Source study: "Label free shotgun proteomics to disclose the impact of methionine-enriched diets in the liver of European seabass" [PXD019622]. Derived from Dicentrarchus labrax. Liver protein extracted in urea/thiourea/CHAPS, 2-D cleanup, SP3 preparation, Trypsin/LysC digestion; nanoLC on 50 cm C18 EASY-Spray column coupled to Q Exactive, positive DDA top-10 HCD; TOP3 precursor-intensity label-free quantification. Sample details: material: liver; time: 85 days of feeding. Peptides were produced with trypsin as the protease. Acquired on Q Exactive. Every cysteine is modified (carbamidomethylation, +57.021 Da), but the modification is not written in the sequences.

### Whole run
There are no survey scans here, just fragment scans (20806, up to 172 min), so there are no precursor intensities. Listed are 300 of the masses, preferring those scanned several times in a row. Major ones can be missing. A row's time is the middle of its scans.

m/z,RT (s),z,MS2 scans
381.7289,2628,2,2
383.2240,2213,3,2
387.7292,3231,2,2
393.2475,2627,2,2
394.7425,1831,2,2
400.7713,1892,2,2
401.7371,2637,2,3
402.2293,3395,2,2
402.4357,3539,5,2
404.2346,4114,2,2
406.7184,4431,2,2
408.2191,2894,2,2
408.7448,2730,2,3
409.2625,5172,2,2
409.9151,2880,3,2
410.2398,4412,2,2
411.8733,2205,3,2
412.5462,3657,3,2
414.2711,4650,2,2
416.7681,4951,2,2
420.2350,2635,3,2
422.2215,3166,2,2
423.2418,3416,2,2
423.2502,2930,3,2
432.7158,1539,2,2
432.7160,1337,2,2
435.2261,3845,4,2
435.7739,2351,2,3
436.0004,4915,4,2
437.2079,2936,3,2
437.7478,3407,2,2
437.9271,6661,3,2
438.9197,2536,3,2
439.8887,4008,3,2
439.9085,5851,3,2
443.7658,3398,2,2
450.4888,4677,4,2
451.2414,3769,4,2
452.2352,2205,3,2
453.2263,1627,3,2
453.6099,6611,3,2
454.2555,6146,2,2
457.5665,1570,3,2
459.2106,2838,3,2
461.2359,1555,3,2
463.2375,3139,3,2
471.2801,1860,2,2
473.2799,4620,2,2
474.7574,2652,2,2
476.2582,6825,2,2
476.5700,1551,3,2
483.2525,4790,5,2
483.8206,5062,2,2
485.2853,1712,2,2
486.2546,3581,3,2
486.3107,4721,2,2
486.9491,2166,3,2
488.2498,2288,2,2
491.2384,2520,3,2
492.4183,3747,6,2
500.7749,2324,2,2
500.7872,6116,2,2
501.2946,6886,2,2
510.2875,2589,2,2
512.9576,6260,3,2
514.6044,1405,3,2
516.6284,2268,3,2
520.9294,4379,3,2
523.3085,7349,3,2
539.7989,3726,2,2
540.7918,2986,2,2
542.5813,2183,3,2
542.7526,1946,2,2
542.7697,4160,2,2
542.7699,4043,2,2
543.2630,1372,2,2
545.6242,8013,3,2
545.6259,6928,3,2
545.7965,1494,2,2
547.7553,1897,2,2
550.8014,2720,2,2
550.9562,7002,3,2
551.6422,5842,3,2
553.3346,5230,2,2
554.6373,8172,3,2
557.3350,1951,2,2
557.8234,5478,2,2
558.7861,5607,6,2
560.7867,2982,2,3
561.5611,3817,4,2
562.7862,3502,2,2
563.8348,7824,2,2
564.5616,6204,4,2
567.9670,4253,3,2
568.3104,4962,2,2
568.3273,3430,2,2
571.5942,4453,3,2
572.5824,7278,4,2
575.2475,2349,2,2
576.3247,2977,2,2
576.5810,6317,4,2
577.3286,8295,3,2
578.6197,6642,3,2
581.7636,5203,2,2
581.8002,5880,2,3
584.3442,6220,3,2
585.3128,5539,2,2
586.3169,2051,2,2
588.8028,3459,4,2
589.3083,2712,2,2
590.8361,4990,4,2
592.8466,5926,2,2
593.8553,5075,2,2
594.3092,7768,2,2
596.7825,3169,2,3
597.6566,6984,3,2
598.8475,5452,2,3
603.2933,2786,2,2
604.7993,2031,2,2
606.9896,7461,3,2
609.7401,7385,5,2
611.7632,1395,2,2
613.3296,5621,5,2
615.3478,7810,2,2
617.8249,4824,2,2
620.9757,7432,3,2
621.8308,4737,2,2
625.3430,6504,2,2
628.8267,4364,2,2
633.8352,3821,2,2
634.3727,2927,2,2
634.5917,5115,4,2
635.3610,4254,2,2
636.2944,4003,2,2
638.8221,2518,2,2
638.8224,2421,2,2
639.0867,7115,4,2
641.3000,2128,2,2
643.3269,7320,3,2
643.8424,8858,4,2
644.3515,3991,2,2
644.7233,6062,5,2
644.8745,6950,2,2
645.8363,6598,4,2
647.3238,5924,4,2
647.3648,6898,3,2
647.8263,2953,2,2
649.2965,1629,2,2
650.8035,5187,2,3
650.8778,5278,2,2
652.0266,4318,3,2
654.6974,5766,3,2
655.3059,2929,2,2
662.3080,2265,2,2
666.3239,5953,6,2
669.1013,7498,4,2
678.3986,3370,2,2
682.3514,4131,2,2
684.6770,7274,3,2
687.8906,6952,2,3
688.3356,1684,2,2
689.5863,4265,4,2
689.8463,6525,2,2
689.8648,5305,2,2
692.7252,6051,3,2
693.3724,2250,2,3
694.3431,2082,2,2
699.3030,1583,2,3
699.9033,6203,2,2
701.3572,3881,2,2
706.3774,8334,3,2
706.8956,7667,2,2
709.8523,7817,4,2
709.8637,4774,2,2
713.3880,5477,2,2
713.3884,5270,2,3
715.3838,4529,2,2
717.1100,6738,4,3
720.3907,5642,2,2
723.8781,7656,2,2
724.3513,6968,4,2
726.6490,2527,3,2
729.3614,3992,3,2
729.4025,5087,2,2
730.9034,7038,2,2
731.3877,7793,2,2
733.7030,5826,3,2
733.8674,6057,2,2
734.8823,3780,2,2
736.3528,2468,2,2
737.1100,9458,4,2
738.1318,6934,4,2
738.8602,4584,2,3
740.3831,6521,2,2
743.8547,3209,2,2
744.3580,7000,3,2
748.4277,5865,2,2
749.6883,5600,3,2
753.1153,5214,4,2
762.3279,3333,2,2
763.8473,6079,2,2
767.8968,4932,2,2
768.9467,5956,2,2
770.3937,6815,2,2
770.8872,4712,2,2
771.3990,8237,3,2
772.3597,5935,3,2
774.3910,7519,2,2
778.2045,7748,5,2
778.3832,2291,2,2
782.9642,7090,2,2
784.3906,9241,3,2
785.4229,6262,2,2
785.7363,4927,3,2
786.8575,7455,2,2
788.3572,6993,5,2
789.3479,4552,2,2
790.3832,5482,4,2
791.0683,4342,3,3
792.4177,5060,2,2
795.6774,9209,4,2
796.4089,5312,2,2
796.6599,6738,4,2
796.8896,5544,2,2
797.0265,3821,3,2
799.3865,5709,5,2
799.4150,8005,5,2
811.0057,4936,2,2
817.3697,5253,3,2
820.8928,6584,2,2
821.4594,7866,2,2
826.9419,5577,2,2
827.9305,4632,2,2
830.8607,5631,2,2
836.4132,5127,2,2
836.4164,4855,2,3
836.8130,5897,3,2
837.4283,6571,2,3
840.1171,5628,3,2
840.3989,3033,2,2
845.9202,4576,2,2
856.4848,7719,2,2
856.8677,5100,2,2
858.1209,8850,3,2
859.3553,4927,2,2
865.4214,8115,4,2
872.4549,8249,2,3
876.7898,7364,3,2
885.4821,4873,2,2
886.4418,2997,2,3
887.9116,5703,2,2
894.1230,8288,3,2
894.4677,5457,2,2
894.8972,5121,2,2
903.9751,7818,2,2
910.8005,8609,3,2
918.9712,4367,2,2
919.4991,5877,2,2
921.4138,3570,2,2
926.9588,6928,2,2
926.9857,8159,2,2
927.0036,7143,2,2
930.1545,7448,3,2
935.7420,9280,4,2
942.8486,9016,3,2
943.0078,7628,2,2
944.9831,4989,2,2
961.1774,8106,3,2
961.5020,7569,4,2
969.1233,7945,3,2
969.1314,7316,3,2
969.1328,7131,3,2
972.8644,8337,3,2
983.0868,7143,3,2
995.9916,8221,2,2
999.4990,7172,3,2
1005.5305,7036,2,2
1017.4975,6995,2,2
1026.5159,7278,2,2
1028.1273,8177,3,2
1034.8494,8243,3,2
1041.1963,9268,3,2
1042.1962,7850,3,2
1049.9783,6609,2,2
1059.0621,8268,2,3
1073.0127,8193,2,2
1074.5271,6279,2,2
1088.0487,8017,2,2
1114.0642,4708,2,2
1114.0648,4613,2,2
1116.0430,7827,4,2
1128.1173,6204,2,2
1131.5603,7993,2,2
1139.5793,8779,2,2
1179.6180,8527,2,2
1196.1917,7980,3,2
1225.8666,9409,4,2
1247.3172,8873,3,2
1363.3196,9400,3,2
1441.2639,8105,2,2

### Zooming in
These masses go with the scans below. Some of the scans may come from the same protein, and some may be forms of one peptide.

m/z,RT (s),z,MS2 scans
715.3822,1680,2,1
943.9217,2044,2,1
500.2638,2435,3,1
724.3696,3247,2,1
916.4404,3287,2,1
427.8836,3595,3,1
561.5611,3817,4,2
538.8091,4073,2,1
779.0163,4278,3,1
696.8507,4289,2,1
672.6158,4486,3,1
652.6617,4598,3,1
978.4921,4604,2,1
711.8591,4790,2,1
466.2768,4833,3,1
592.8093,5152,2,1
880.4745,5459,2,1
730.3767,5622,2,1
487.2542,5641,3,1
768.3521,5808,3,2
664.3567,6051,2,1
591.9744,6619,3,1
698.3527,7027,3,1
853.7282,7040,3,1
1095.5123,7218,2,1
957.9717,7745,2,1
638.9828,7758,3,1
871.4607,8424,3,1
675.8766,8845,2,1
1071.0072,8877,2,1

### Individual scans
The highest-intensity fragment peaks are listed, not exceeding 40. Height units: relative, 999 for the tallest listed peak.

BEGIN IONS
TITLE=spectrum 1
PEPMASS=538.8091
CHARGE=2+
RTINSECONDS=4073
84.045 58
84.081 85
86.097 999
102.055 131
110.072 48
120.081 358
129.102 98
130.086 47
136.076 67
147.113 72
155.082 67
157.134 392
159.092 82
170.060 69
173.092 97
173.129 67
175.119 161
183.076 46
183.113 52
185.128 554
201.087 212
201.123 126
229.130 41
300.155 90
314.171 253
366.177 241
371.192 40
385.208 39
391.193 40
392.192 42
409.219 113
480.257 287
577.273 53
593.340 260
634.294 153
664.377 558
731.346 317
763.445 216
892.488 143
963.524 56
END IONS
Interpretation: LAEVALAYAR, very high, 99%
Source protein: Delta-aminolevulinic acid dehydratase (alad, A0A8P4FZ35)
Ion assignments: y(1) 175.12, y(3) 409.22, y(4) 480.26, y(5) 593.34, y(6) 664.38, y(7) 763.45, y(8) 892.49, y(9) 963.52, b(2) 185.13, b(3) 314.17, y(2)-NH3 229.13, y(3)-NH3 392.19, a(2) 157.13, internal AEV 300.16, internal AEVA 371.19, immonium E-H2O 84.05, immonium L/I 86.10, immonium E 102.06, immonium Y 136.08
Looks chimeric with: EAFPGWSER, charge 2, m/z 539.75; its peaks: b(2) 201.09, y(3) 391.19, y(4) 577.27, y(5) 634.29, y(6) 731.35

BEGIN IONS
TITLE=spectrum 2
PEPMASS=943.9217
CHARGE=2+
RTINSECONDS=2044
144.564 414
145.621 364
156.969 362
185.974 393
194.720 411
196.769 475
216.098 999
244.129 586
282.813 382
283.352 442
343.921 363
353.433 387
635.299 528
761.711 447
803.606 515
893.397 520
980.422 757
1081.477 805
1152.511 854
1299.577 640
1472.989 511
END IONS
Interpretation: SQSGVEFATSGSNNTDTGK, high, 90%
Source protein: Non-selective voltage-gated ion channel VDAC3 (vdac3, A0A8C4EDF4)
Ion assignments: y(6) 635.30, y(9) 893.40, y(10) 980.42, y(11) 1081.48, y(12) 1152.51, y(13) 1299.58, b(2) 216.10, internal SGV 244.13

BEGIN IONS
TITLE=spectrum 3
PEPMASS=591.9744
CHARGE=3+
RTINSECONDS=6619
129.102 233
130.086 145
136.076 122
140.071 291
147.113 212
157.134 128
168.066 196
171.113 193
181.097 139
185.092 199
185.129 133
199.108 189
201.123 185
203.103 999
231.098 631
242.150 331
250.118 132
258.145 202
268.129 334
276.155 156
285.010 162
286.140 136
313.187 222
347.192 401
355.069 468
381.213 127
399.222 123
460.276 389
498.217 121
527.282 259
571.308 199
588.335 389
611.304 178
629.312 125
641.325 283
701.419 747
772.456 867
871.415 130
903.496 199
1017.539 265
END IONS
Interpretation: TEPTSLQNMALQLAEK, very high, 99%
Source protein: Eukaryotic translation initiation factor 3 subunit C (EIF3C, E6ZH39)
Ion assignments: y(1) 147.11, y(2) 276.16, y(3) 347.19, y(4) 460.28, y(5) 588.34, y(6) 701.42, y(7) 772.46, y(8) 903.50, y(9) 1017.54, b(2) 231.10, b(6) 629.31, b(8) 871.42, y(1)-H2O 129.10, y(1)-NH3 130.09, y(2)-H2O 258.15, y(5)-NH3 571.31, b(5)-H2O 498.22, b(6)-H2O 611.30, a(2) 203.10, internal AL-CO 157.13, internal PT-CO 171.11, internal PT-H2O 181.10, internal AL 185.13, internal PT 199.11, internal SL 201.12, internal LQ 242.15, internal PTS-H2O 268.13, internal PTS 286.14, internal ALQ 313.19, internal PTSL 399.22, internal PTSLQ 527.28, internal PTSLQN 641.33

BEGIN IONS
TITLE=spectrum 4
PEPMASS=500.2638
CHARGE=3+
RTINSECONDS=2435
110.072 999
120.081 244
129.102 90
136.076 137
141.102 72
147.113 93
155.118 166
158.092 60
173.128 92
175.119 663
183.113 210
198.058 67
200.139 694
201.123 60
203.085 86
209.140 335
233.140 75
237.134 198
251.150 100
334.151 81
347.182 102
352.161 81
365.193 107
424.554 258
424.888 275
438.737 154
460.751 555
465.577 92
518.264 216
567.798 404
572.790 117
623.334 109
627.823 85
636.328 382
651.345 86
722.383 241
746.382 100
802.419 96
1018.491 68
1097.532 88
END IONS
Interpretation: NIHVDTPYRIDR, very high, 99%
Source protein: Dolichyl-diphosphooligosaccharide--protein glycosyltransferase subunit 1 (rpn1, A0A8C4HS16)
Ion assignments: y(1) 175.12, y(7)++ 460.75, y(8)++ 518.26, y(9)++ 567.80, y(10)++ 636.33, y(10)+++ 424.55, b(3) 365.19, y(1)-NH3 158.09, y(6)-NH3 802.42, y(8)-NH3 1018.49, b(3)-H2O 347.18, a(2) 200.14, internal HV-CO 209.14, internal HV 237.13, internal IH 251.15, internal HVD 352.16, immonium H 110.07, immonium Y 136.08, y(10)+++ isotope 424.89

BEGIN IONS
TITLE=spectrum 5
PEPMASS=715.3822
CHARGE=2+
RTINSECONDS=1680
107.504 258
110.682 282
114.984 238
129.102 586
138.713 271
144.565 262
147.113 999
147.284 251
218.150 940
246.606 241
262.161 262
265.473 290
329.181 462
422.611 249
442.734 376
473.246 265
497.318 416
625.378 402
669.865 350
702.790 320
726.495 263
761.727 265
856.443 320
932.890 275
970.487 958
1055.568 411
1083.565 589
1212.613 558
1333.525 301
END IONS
Interpretation: RLQVQCANIEAK, very high, 99%
Source protein: Nucleosome assembly protein 1-like 4a (nap1l4a, A0A8C4GHQ7)
Ion assignments: y(1) 147.11, y(2) 218.15, b(4) 497.32, b(5) 625.38, b(7) 856.44, b(8) 970.49, b(9) 1083.57, b(10) 1212.61, y(1)-H2O 129.10, y(3)-H2O 329.18

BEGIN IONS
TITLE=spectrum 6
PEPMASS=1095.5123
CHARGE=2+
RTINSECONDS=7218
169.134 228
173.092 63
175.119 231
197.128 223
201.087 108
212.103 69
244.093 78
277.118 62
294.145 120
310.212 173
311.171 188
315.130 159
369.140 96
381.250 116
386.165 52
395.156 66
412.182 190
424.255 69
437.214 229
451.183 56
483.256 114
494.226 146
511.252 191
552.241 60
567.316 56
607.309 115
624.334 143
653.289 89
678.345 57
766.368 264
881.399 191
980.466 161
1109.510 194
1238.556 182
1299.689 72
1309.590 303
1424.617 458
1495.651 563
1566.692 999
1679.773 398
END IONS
Interpretation: AENPVIAADAEEVDLTDFDR, very high, 99%
Source protein: DnaJ homolog subfamily A member 2 (dnaja2b, A0A8C4IER4)
Ion assignments: y(1) 175.12, y(3) 437.21, y(4) 552.24, y(5) 653.29, y(6) 766.37, y(7) 881.40, y(8) 980.47, y(9) 1109.51, y(10) 1238.56, y(11) 1309.59, y(12) 1424.62, y(13) 1495.65, y(14) 1566.69, y(15) 1679.77, b(2) 201.09, b(3) 315.13, b(4) 412.18, b(5) 511.25, b(6) 624.33, b(4)-NH3 395.16, b(5)-NH3 494.23, b(6)-NH3 607.31, b(7)-NH3 678.35, a(2) 173.09, a(5) 483.26, internal PV-CO 169.13, internal PV 197.13, internal NP 212.10, internal EN 244.09, internal PVI 310.21, internal NPV 311.17, internal PVIA 381.25, internal NPVI 424.26, internal PVIAAD 567.32

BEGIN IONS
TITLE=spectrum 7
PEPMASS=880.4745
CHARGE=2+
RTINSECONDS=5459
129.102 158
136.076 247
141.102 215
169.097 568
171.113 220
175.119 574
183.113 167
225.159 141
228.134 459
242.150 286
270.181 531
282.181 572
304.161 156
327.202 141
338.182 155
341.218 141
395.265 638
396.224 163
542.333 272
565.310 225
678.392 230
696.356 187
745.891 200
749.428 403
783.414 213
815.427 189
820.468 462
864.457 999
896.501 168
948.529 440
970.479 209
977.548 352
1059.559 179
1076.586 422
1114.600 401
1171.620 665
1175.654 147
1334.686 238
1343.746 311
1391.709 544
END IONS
Interpretation: no reliable match

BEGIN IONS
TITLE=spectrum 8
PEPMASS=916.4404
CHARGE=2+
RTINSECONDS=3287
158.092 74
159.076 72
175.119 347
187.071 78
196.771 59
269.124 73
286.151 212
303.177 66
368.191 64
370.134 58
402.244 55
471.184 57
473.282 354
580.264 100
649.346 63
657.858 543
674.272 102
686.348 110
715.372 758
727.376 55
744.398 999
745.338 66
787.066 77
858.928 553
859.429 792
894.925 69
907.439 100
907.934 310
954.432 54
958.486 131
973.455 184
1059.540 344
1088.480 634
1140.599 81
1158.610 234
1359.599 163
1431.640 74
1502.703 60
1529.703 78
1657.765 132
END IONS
Interpretation: DATDDRVTVDAAEAVQR, very high, 99%
Source protein: Isocitrate dehydrogenase [NADP] (idh1, A0A8C4IYQ0)
Ion assignments: y(1) 175.12, y(2) 303.18, y(3) 402.24, y(4) 473.28, y(7) 744.40, y(8) 859.43, y(9) 958.49, y(10) 1059.54, y(11) 1158.61, y(12)++ 657.86, y(13)++ 715.37, y(16)++ 858.93, b(2) 187.07, b(6) 674.27, b(9) 973.46, b(10) 1088.48, b(11)++ 580.26, b(13) 1359.60, b(15) 1529.70, b(16) 1657.77, y(1)-NH3 158.09, y(2)-NH3 286.15, y(7)-NH3 727.38, y(11)-H2O 1140.60, y(12)-NH3++ 649.35, a(2) 159.08, precursor-H2O++ 907.44, precursor-NH3++ 907.93

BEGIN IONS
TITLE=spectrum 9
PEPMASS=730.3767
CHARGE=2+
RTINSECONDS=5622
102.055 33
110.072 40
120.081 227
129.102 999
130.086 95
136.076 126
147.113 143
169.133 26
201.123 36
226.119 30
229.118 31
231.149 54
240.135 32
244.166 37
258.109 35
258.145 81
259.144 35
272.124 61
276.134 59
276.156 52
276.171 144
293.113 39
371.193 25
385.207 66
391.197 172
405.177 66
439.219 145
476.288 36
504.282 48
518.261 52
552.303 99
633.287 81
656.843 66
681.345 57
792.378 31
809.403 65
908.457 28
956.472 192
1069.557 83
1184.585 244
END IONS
Interpretation: FKDIFQEIYEK, very high, 99%
Source protein: Isocitrate dehydrogenase [NADP] (idh1, A0A8C4IYQ0)
Ion assignments: y(1) 147.11, y(2) 276.16, y(3) 439.22, y(4) 552.30, y(5) 681.35, y(6) 809.40, y(7) 956.47, y(8) 1069.56, y(10)++ 656.84, b(2) 276.17, b(3) 391.20, b(4) 504.28, b(7) 908.46, y(1)-H2O 129.10, y(1)-NH3 130.09, y(2)-H2O 258.15, y(6)-NH3 792.38, b(2)-NH3 259.14, a(4) 476.29, internal DI-CO 201.12, internal DI 229.12, internal QE 258.11, internal FQ 276.13, internal YE 293.11, internal QEI 371.19, internal FQE 405.18, internal IFQE 518.26, immonium E 102.06, immonium F 120.08, immonium Y 136.08

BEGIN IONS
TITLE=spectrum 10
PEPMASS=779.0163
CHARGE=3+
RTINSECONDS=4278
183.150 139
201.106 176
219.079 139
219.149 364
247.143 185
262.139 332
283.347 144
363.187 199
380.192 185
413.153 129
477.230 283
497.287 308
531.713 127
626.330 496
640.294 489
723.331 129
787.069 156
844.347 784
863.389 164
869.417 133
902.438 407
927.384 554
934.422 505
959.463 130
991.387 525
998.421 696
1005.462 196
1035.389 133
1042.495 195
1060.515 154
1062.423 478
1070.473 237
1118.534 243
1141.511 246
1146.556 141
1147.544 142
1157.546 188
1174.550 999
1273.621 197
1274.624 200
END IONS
Interpretation: FVIHEFEGTGGVAM[+15.9949]GM[+15.9949]YNTDK, very high, 99%
Source protein: Isocitrate dehydrogenase [NADP] (idh1, A0A8C4IYQ0)
Ion assignments: y(2) 262.14, y(3) 363.19, y(4) 477.23, y(5) 640.29, y(7) 844.35, y(8) 991.39, y(9) 1062.42, y(9)++ 531.71, b(2) 247.14, b(4) 497.29, b(5) 626.33, b(7) 902.44, b(8) 959.46, b(9) 1060.52, b(11) 1174.55, b(12) 1273.62, y(6)-CH4SO 723.33, y(8)-CH4SO 927.38, y(9)-CH4SO 998.42, b(9)-H2O 1042.50, a(2) 219.15, a(11) 1146.56, internal AM[+15.9949] 219.08, internal IHE 380.19, b(12) isotope 1274.62

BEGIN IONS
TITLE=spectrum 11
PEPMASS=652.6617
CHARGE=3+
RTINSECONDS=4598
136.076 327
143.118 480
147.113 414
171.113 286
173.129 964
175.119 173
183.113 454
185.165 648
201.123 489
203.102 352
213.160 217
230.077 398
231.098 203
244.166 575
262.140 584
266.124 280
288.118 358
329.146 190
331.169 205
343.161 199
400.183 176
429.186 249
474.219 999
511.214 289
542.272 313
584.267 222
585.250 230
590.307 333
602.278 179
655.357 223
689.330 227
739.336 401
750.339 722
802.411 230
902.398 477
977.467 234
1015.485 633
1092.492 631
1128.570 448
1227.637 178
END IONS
Interpretation: VTEGLNDVILYHQPDDK, very high, 99%
Source protein: Synaptotagmin binding cytoplasmic RNA interacting protein (A0A8C4D9Y9)
Ion assignments: y(1) 147.11, y(2) 262.14, y(4) 474.22, y(5) 602.28, y(6) 739.34, y(7) 902.40, y(8) 1015.49, y(9) 1128.57, y(10) 1227.64, b(2) 201.12, y(5)-H2O 584.27, y(5)-NH3 585.25, b(2)-H2O 183.11, a(2) 173.13, internal GL-CO 143.12, internal GL 171.11, internal VI-CO 185.17, internal TE-CO 203.10, internal VI 213.16, internal ND 230.08, internal TE 231.10, internal HQ 266.12, internal TEG 288.12, internal NDV 329.15, internal LND 343.16, internal GLND 400.18, internal YHQ 429.19, internal LYHQ 542.27, immonium Y 136.08

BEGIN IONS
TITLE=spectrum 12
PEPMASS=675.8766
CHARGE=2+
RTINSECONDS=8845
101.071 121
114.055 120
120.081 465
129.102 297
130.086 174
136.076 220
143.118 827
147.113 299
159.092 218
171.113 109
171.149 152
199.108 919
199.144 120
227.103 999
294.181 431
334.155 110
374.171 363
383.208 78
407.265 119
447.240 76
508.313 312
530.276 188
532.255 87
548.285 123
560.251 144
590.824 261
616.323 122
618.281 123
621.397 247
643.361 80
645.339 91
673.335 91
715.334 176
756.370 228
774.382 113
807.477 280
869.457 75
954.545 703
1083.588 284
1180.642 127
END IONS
Interpretation: GIPEFWLTIFK, very high, 99%
Source protein: Nucleosome assembly protein 1-like 4a (nap1l4a, A0A8C4GHQ7)
Ion assignments: y(1) 147.11, y(2) 294.18, y(3) 407.27, y(4) 508.31, y(5) 621.40, y(6) 807.48, y(7) 954.55, y(8) 1083.59, y(9) 1180.64, y(9)++ 590.82, b(2) 171.11, y(1)-H2O 129.10, y(1)-NH3 130.09, a(2) 143.12, internal PE-CO 199.11, internal PE 227.10, internal FW 334.16, internal PEF 374.17, internal FWL 447.24, internal FWLT 548.29, internal PEFW 560.25, internal PEFWL 673.34, internal PEFWLT 774.38, immonium F 120.08, immonium W 159.09

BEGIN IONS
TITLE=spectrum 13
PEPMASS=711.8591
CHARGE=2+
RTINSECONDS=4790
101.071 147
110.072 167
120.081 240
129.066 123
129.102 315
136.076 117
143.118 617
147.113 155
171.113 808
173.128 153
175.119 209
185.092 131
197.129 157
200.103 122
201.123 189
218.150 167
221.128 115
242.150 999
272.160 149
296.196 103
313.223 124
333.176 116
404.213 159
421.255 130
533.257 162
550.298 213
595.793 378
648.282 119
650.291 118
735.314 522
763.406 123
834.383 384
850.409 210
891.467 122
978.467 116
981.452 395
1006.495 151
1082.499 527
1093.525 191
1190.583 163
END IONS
Interpretation: GLAVTFVSDEADAK, very high, 99%
Source protein: RNA helicase (LOC127354345, A0A8C4INA4)
Ion assignments: y(1) 147.11, y(2) 218.15, y(3) 333.18, y(4) 404.21, y(5) 533.26, y(6) 648.28, y(7) 735.31, y(8) 834.38, y(9) 981.45, y(10) 1082.50, b(2) 171.11, b(3) 242.15, y(1)-H2O 129.10, y(2)-NH3 201.12, a(2) 143.12, internal AVT 272.16, immonium F 120.08

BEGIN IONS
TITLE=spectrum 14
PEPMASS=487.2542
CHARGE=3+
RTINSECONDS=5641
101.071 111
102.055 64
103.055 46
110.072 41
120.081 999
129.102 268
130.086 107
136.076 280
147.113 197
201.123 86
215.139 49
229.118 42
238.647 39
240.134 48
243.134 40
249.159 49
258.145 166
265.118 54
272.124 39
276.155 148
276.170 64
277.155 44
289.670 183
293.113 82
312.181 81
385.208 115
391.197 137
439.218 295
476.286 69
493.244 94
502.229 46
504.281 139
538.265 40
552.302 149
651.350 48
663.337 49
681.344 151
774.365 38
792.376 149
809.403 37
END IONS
The same neutral mass as scan 9, in a different charge state and at about the same time. The peaks in common include that scan's b(3), b(4), y(1), y(2), y(3), y(4), y(5) and y(6).
Interpretation: FKDIFQEIYEK, very high, 99%
Source protein: Isocitrate dehydrogenase [NADP] (idh1, A0A8C4IYQ0)
Ion assignments: y(1) 147.11, y(2) 276.16, y(3) 439.22, y(4) 552.30, y(5) 681.34, y(6) 809.40, b(2) 276.17, b(3) 391.20, b(4) 504.28, b(5) 651.35, y(1)-H2O 129.10, y(1)-NH3 130.09, y(2)-H2O 258.15, y(5)-H2O 663.34, y(6)-NH3 792.38, a(4) 476.29, internal DI-CO 201.12, internal EI-CO 215.14, internal DI 229.12, internal EI 243.13, internal IY-CO 249.16, internal YE-CO 265.12, internal IY 277.16, internal YE 293.11, immonium Q 101.07, immonium E 102.06, immonium F 120.08, immonium Y 136.08

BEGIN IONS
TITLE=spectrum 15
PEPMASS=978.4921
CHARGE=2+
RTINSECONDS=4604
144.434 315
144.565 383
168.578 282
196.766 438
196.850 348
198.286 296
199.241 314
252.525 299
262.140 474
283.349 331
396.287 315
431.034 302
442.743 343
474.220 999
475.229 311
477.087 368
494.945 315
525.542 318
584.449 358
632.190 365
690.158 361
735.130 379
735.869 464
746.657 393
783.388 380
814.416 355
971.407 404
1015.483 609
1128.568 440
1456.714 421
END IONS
The same neutral mass as scan 11, at another charge and at about the same time. The peaks in common include that scan's y(2), y(4), y(8) and y(9).
Interpretation: VTEGLNDVILYHQPDDK, high, 90%
Source protein: Synaptotagmin binding cytoplasmic RNA interacting protein (A0A8C4D9Y9)
Ion assignments: y(2) 262.14, y(4) 474.22, y(8) 1015.48, y(9) 1128.57, y(12) 1456.71

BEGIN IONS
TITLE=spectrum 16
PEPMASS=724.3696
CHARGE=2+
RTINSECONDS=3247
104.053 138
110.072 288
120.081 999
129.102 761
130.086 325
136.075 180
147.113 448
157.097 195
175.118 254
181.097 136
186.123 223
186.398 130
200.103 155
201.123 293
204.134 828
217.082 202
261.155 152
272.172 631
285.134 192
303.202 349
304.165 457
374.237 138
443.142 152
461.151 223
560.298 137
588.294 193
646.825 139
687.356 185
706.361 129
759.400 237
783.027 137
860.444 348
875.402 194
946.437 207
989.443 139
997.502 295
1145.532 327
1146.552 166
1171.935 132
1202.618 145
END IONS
Interpretation: GVFFHTDAAQAVGK, very high, 99%
Source protein: Cysteine desulfurase (A0A8P4KBS6)
Ion assignments: y(1) 147.11, y(2) 204.13, y(3) 303.20, y(4) 374.24, y(8) 759.40, y(9) 860.44, y(10) 997.50, b(2) 157.10, b(3) 304.17, b(5) 588.29, b(8) 875.40, b(9) 946.44, b(11) 1145.53, y(1)-NH3 130.09, y(2)-H2O 186.12, a(2) 129.10, a(5) 560.30, internal AQ 200.10, internal TD 217.08, internal FH 285.13, immonium H 110.07, immonium F 120.08

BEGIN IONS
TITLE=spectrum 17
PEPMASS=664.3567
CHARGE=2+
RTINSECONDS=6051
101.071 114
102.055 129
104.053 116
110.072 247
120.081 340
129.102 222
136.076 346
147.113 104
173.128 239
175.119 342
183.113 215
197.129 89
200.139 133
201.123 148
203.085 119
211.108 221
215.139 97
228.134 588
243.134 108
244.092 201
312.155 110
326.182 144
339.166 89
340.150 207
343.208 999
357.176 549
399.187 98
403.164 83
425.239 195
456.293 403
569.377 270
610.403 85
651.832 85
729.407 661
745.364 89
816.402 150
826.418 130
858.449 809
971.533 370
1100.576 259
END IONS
Interpretation: LNELECLLPAR, very high, 99%
Source protein: DnaJ homolog subfamily A member 2 (dnaja2b, A0A8C4IER4)
Ion assignments: y(1) 175.12, y(3) 343.21, y(4) 456.29, y(5) 569.38, y(6) 729.41, y(7) 858.45, y(8) 971.53, y(9) 1100.58, b(2) 228.13, b(3) 357.18, y(3)-NH3 326.18, b(2)-NH3 211.11, b(3)-H2O 339.17, b(3)-NH3 340.15, a(2) 200.14, internal EL-CO 215.14, internal EL 243.13, internal NE 244.09, internal LEC 403.16, immonium E 102.06

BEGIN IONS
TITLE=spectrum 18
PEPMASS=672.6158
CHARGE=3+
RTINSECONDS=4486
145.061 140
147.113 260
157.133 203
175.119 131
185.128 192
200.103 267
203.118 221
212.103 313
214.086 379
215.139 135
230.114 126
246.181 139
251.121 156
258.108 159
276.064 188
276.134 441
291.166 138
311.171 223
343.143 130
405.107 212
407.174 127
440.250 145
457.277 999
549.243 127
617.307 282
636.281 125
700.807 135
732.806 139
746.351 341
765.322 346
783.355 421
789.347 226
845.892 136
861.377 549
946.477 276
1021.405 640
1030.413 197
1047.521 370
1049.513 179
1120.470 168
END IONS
Interpretation: FQMTQEMVCDECPNVK, very high, 99%
Source protein: DnaJ homolog subfamily B member 11 (dnajb11, A0A8C4P1G2)
Ion assignments: y(1) 147.11, y(2) 246.18, y(4) 457.28, y(5) 617.31, y(6) 746.35, y(7) 861.38, y(8) 1021.41, y(9) 1120.47, b(2) 276.13, b(3) 407.17, b(5) 636.28, b(6) 765.32, y(4)-NH3 440.25, internal PN 212.10, internal TQ 230.11, internal QE 258.11, internal CD 276.06, internal PNV 311.17, internal CDE 405.11

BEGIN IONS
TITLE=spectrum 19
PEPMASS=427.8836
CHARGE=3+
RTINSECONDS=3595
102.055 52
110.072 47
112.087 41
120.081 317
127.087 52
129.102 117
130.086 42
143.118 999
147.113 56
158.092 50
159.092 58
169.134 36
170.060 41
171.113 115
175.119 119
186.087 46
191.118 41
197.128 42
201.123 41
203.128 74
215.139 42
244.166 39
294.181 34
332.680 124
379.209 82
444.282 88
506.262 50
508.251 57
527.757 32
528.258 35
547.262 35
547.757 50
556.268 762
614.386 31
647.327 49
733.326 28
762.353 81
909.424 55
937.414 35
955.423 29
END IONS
Interpretation: GIGGAFDREFGR, very high, 99%
Source protein: RRM domain-containing protein (hnrnpm, A0A8C4EA80)
Ion assignments: y(1) 175.12, y(3) 379.21, y(4) 508.25, y(5)++ 332.68, y(9)++ 527.76, y(10)++ 556.27, b(2) 171.11, y(1)-NH3 158.09, y(5)-NH3 647.33, y(6)-NH3 762.35, y(7)-NH3 909.42, y(10)-H2O++ 547.26, y(10)-NH3++ 547.76, a(2) 143.12, internal GGA 186.09, immonium E 102.06, immonium R-NH3 112.09, immonium F 120.08, y(9)++ isotope 528.26

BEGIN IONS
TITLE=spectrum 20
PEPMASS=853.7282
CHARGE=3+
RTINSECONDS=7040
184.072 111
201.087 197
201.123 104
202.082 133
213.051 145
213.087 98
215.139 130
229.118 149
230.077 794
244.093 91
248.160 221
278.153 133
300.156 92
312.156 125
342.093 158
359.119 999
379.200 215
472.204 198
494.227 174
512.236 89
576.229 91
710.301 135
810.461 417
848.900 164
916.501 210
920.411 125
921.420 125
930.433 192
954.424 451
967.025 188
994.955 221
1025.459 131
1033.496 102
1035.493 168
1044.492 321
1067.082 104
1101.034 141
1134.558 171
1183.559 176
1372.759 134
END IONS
Interpretation: NDEIVEYGPFRDVAPFSEDTMK, very high, 99%
Source protein: Dolichyl-diphosphooligosaccharide--protein glycosyltransferase subunit 1 (rpn1, A0A8C4HS16)
Ion assignments: y(2) 278.15, y(3) 379.20, y(4) 494.23, y(6) 710.30, y(8) 954.42, y(9) 1025.46, y(15)++ 848.90, y(16)++ 930.43, y(17)++ 994.96, y(18)++ 1044.49, y(19)++ 1101.03, b(2) 230.08, b(3) 359.12, b(4) 472.20, y(18)-H2O++ 1035.49, b(2)-NH3 213.05, b(3)-NH3 342.09, a(2) 202.08, internal VE-CO 201.12, internal VE 229.12, internal PFSED 576.23

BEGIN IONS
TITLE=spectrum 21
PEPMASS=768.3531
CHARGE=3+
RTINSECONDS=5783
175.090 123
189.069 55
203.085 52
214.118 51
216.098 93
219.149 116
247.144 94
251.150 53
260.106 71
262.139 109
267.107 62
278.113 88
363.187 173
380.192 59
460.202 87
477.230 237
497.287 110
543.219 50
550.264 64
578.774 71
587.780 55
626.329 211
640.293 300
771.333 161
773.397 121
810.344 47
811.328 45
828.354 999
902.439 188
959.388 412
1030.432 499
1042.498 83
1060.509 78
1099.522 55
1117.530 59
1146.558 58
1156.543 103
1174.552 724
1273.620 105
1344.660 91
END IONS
Relative to scan 10, the neutral mass is about 31.99 Da lighter. Recurring here: scan 10's b(7), b(9), b(11), b(12), y(2), y(3), y(4) and y(5). Shifted by that mass: that scan's y(8) to 959.39, y(9) to 1030.43.
Interpretation: FVIHEFEGTGGVAMGMYNTDK, very high, 99%
Source protein: Isocitrate dehydrogenase [NADP] (idh1, A0A8C4IYQ0)
Ion assignments: y(2) 262.14, y(3) 363.19, y(4) 477.23, y(5) 640.29, y(6) 771.33, y(7) 828.35, y(8) 959.39, y(9) 1030.43, b(2) 247.14, b(4) 497.29, b(5) 626.33, b(6) 773.40, b(7) 902.44, b(9) 1060.51, b(10) 1117.53, b(11) 1174.55, b(11)++ 587.78, b(12) 1273.62, b(13) 1344.66, y(4)-NH3 460.20, y(7)-H2O 810.34, y(7)-NH3 811.33, b(9)-H2O 1042.50, b(10)-H2O 1099.52, b(10)-H2O++ 550.26, b(11)-H2O 1156.54, b(11)-H2O++ 578.77, a(2) 219.15, a(11) 1146.56, internal AM-CO 175.09, internal MG 189.07, internal AM 203.09, internal GGV 214.12, internal NT 216.10, internal IH 251.15, internal AMG 260.11, internal HE 267.11, internal YN 278.11, internal IHE 380.19, internal HEFE 543.22

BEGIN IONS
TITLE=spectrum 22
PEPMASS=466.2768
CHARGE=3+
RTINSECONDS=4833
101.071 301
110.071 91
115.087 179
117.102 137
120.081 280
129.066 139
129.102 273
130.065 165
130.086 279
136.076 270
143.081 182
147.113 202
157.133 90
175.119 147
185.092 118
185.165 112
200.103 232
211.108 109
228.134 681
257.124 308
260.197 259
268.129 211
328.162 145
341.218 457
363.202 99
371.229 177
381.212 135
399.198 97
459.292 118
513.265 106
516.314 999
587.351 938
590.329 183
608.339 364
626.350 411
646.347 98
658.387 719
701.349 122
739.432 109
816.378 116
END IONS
Interpretation: VQLPSTLAAGAQLK, very high, 99%
Source protein: Dolichyl-diphosphooligosaccharide--protein glycosyltransferase subunit 1 (rpn1, A0A8C4HS16)
Ion assignments: y(1) 147.11, y(2) 260.20, y(4) 459.29, y(5) 516.31, y(6) 587.35, y(7) 658.39, b(2) 228.13, b(3) 341.22, b(6) 626.35, b(7) 739.43, y(1)-H2O 129.10, y(1)-NH3 130.09, y(3)-NH3 371.23, b(2)-NH3 211.11, b(6)-H2O 608.34, internal AA-CO 115.09, internal AG 129.07, internal AA 143.08, internal PS 185.09, internal AQ 200.10, internal GAQ 257.12, internal AGAQ 328.16, immonium Q 101.07

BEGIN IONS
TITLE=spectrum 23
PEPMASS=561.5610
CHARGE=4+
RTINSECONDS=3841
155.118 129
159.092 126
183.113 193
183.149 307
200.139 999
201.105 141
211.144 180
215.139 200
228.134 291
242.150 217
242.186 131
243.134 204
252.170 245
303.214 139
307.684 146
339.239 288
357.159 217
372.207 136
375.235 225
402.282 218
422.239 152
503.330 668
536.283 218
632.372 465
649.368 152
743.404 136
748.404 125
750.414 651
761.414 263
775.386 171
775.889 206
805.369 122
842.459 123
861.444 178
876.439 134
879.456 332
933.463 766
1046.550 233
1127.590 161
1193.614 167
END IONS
Interpretation: no confident match

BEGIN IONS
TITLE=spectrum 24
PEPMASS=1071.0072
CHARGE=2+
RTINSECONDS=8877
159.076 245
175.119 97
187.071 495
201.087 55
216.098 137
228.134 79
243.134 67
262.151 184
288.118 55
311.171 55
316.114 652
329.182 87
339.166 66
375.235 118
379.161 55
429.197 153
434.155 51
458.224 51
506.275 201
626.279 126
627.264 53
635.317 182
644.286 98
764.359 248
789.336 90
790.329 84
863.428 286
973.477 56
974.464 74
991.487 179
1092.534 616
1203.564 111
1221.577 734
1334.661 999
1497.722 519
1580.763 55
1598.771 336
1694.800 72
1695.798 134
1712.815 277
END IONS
Interpretation: DAELNTYLETQVEEMLSR, very high, 99%
Source protein: Protein phosphatase 1B (ppm1ba, A0A8P4KRQ5)
Ion assignments: y(1) 175.12, y(2) 262.15, y(3) 375.24, y(4) 506.28, y(5) 635.32, y(6) 764.36, y(7) 863.43, y(8) 991.49, y(9) 1092.53, y(10) 1221.58, y(11) 1334.66, y(12) 1497.72, y(13) 1598.77, y(14) 1712.82, b(2) 187.07, b(3) 316.11, b(4) 429.20, b(6) 644.29, y(8)-H2O 973.48, y(8)-NH3 974.46, y(10)-H2O 1203.56, y(13)-H2O 1580.76, y(14)-H2O 1694.80, y(14)-NH3 1695.80, b(6)-H2O 626.28, b(6)-NH3 627.26, b(7)-H2O 789.34, b(7)-NH3 790.33, a(2) 159.08, a(3) 288.12, internal AE 201.09, internal NT 216.10, internal LN 228.13, internal EL 243.13, internal LNT-H2O 311.17, internal LNT 329.18, internal NTY 379.16, internal ELNT 458.22

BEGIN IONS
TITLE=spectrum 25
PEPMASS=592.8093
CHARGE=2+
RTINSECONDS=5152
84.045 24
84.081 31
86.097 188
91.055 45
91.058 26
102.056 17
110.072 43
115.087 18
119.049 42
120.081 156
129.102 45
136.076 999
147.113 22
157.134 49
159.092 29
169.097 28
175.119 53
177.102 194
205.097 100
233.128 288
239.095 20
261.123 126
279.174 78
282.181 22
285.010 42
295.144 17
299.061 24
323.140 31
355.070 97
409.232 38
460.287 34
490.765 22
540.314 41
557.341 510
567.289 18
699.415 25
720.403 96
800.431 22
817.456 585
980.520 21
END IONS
Interpretation: GFYPYPALTR, very high, 99%
Source protein: C3/C5 convertase (LOC127363596, A0A8C4EH92)
Ion assignments: y(1) 175.12, y(4) 460.29, y(5) 557.34, y(5)++ 279.17, y(6) 720.40, y(7) 817.46, y(7)++ 409.23, y(8) 980.52, y(8)++ 490.77, b(2) 205.10, y(5)-NH3 540.31, y(7)-NH3 800.43, a(2) 177.10, internal PA 169.10, internal YP-CO 233.13, internal YP 261.12, internal PAL 282.18, immonium L/I 86.10, immonium F 120.08, immonium Y 136.08

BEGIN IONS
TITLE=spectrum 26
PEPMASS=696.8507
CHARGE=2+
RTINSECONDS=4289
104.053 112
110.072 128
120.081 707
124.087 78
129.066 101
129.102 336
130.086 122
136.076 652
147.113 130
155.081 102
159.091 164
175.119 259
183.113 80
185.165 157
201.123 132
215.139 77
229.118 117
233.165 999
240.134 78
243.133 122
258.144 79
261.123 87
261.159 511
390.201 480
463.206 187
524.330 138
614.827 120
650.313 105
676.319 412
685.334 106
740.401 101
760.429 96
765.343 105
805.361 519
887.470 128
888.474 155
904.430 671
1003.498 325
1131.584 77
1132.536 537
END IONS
Interpretation: FIEVVENVCQR, very high, 99%
Source protein: Protein canopy homolog 3 (cnpy3, A0A8P4GFC1)
Ion assignments: y(1) 175.12, y(3) 463.21, y(5) 676.32, y(6) 805.36, y(7) 904.43, y(8) 1003.50, y(9) 1132.54, b(2) 261.16, b(3) 390.20, a(2) 233.17, internal EV-CO 201.12, internal IE-CO 215.14, internal EV 229.12, internal IE 243.13, immonium F 120.08

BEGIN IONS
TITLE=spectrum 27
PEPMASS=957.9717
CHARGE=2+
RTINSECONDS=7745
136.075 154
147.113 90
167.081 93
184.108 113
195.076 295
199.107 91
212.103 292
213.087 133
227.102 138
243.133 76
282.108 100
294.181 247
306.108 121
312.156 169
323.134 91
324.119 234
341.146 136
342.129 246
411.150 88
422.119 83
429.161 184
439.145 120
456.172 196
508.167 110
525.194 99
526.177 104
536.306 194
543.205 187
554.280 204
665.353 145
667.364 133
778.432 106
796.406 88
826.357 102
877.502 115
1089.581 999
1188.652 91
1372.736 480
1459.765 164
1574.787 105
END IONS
Interpretation: NPEDSPSVPDVLEIEFK, very high, 99%
Source protein: Argininosuccinate synthase (ASS, A0A162BRL2)
Ion assignments: y(1) 147.11, y(2) 294.18, y(4) 536.31, y(5) 665.35, y(6) 778.43, y(7) 877.50, y(9) 1089.58, y(10) 1188.65, y(12) 1372.74, y(13) 1459.77, y(14) 1574.79, b(2) 212.10, b(3) 341.15, b(4) 456.17, b(5) 543.21, b(8) 826.36, b(2)-NH3 195.08, b(3)-H2O 323.13, b(3)-NH3 324.12, b(4)-NH3 439.15, b(5)-H2O 525.19, b(5)-NH3 526.18, a(2) 184.11, internal PE-CO 199.11, internal PD 213.09, internal PE 227.10, internal LE 243.13, internal VPD 312.16, internal PED 342.13, internal PEDS 429.16, internal PDVLE 554.28, internal PDVLEI 667.36

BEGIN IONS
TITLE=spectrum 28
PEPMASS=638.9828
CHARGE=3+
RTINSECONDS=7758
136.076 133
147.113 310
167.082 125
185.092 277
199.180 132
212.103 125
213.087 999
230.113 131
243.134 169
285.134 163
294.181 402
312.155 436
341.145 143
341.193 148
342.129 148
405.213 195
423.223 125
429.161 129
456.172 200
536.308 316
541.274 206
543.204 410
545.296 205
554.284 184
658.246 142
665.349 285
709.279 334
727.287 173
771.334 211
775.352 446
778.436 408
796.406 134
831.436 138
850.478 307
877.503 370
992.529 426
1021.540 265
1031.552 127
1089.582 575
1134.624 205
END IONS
The same neutral mass as scan 27, at another charge and at about the same time. The peaks in common include scan 27's b(5), y(1), y(2), y(4), y(5), y(6), y(7) and y(9).
Interpretation: NPEDSPSVPDVLEIEFK, very high, 99%
Source protein: Argininosuccinate synthase (ASS, A0A162BRL2)
Ion assignments: y(1) 147.11, y(2) 294.18, y(3) 423.22, y(4) 536.31, y(5) 665.35, y(6) 778.44, y(7) 877.50, y(8) 992.53, y(9) 1089.58, y(9)++ 545.30, b(2) 212.10, b(3) 341.15, b(4) 456.17, b(5) 543.20, b(7) 727.29, y(3)-H2O 405.21, b(7)-H2O 709.28, internal SP-H2O 167.08, internal SP 185.09, internal PD 213.09, internal LE 243.13, internal VPD 312.16, internal PED 342.13, internal PEDS 429.16, internal PDVLE 554.28
Looks chimeric with: HFATFGNLSTSAAILGNPLVAEHGK, charge 4, m/z 638.84; its peaks: b(2) 285.13, y(3) 341.19, y(5) 541.27, b(7) 775.35, y(8) 850.48, y(10) 1021.54, y(11) 1134.62

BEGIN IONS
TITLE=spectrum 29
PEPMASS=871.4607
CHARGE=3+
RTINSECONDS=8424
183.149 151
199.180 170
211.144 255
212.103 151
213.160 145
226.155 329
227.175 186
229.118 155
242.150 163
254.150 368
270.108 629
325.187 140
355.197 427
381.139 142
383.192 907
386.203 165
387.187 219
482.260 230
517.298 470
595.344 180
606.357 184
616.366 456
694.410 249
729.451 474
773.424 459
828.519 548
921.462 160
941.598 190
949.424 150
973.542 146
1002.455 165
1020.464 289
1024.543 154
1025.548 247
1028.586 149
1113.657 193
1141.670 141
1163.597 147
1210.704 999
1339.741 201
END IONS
Interpretation: ITFSGEADQAPGVEPGDIVLVLQEK, high, 90%
Source protein: DnaJ homolog subfamily A member 2 (dnaja2b, A0A8C4IER4)
Ion assignments: y(4) 517.30, y(5) 616.37, y(6) 729.45, y(7) 828.52, y(8) 941.60, y(10) 1113.66, y(11) 1210.70, y(12) 1339.74, b(9) 949.42, b(10) 1020.46, y(3)-H2O 386.20, y(3)-NH3 387.19, b(10)-H2O 1002.46, internal IV 213.16, internal VE 229.12, internal LQ 242.15, internal PGV 254.15, internal PGD 270.11, internal APGV 325.19, internal PGVE 383.19, internal PGDIV 482.26, internal PGDIVL 595.34

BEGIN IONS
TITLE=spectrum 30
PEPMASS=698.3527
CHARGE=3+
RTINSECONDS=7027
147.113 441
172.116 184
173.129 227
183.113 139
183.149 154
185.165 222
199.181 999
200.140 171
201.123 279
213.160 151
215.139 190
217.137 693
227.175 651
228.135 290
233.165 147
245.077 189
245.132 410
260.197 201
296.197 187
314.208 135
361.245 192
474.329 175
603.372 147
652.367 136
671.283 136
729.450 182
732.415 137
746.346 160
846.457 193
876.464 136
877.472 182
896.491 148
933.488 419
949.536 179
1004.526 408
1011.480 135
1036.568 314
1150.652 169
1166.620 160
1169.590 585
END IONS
Interpretation: no reliable match

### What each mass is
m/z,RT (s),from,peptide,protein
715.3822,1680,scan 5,RLQVQCANIEAK,nap1l4a
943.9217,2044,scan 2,SQSGVEFATSGSNNTDTGK,vdac3
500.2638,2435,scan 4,NIHVDTPYRIDR,rpn1
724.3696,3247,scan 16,GVFFHTDAAQAVGK,Cysteine desulfurase (A0A8P4KBS6)
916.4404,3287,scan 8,DATDDRVTVDAAEAVQR,idh1
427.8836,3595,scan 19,GIGGAFDREFGR,hnrnpm
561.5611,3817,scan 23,unassigned,-
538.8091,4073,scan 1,LAEVALAYAR,alad
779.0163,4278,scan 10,FVIHEFEGTGGVAM[+15.9949]GM[+15.9949]YNTDK,idh1
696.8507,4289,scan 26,FIEVVENVCQR,cnpy3
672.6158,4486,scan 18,FQMTQEMVCDECPNVK,dnajb11
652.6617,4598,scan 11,VTEGLNDVILYHQPDDK,Synaptotagmin binding cytoplasmic RNA interacting protein (A0A8C4D9Y9)
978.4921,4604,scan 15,VTEGLNDVILYHQPDDK,Synaptotagmin binding cytoplasmic RNA interacting protein (A0A8C4D9Y9)
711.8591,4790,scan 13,GLAVTFVSDEADAK,RNA helicase (A0A8C4INA4)
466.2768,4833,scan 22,VQLPSTLAAGAQLK,rpn1
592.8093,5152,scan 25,GFYPYPALTR,C3/C5 convertase (A0A8C4EH92)
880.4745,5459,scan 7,unassigned,-
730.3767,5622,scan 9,FKDIFQEIYEK,idh1
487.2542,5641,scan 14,FKDIFQEIYEK,idh1
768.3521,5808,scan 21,FVIHEFEGTGGVAMGMYNTDK,idh1
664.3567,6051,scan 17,LNELECLLPAR,dnaja2b
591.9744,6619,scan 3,TEPTSLQNMALQLAEK,EIF3C
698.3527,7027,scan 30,unassigned,-
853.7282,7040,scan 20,NDEIVEYGPFRDVAPFSEDTMK,rpn1
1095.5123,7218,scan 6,AENPVIAADAEEVDLTDFDR,dnaja2b
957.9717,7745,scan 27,NPEDSPSVPDVLEIEFK,ASS
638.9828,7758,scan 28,NPEDSPSVPDVLEIEFK,ASS
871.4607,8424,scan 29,ITFSGEADQAPGVEPGDIVLVLQEK,dnaja2b
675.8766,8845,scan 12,GIPEFWLTIFK,nap1l4a
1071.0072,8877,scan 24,DAELNTYLETQVEEMLSR,ppm1ba

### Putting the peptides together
- Scans 4, 20 and 22: 3 peptides of Dolichyl-diphosphooligosaccharide--protein glycosyltransferase subunit 1 (rpn1, A0A8C4HS16). These scans cover residues 112-125, 191-212 and 377-388 of its 604 residues.
- Scans 5 and 12: 2 peptides of Nucleosome assembly protein 1-like 4a (nap1l4a, A0A8C4GHQ7). These scans cover residues 45-56 and 132-142 of its 360 residues.
- Scans 6, 17 and 29: 3 peptides of DnaJ homolog subfamily A member 2 (dnaja2b, A0A8C4IER4). These scans cover residues 232-256 and 349-379 of its 412 residues.
- Scans 8, 9, 10, 14 and 21: 3 peptides of Isocitrate dehydrogenase [NADP] (idh1, A0A8C4IYQ0). These scans cover residues 67-83, 183-203 and 239-249 of its 431 residues.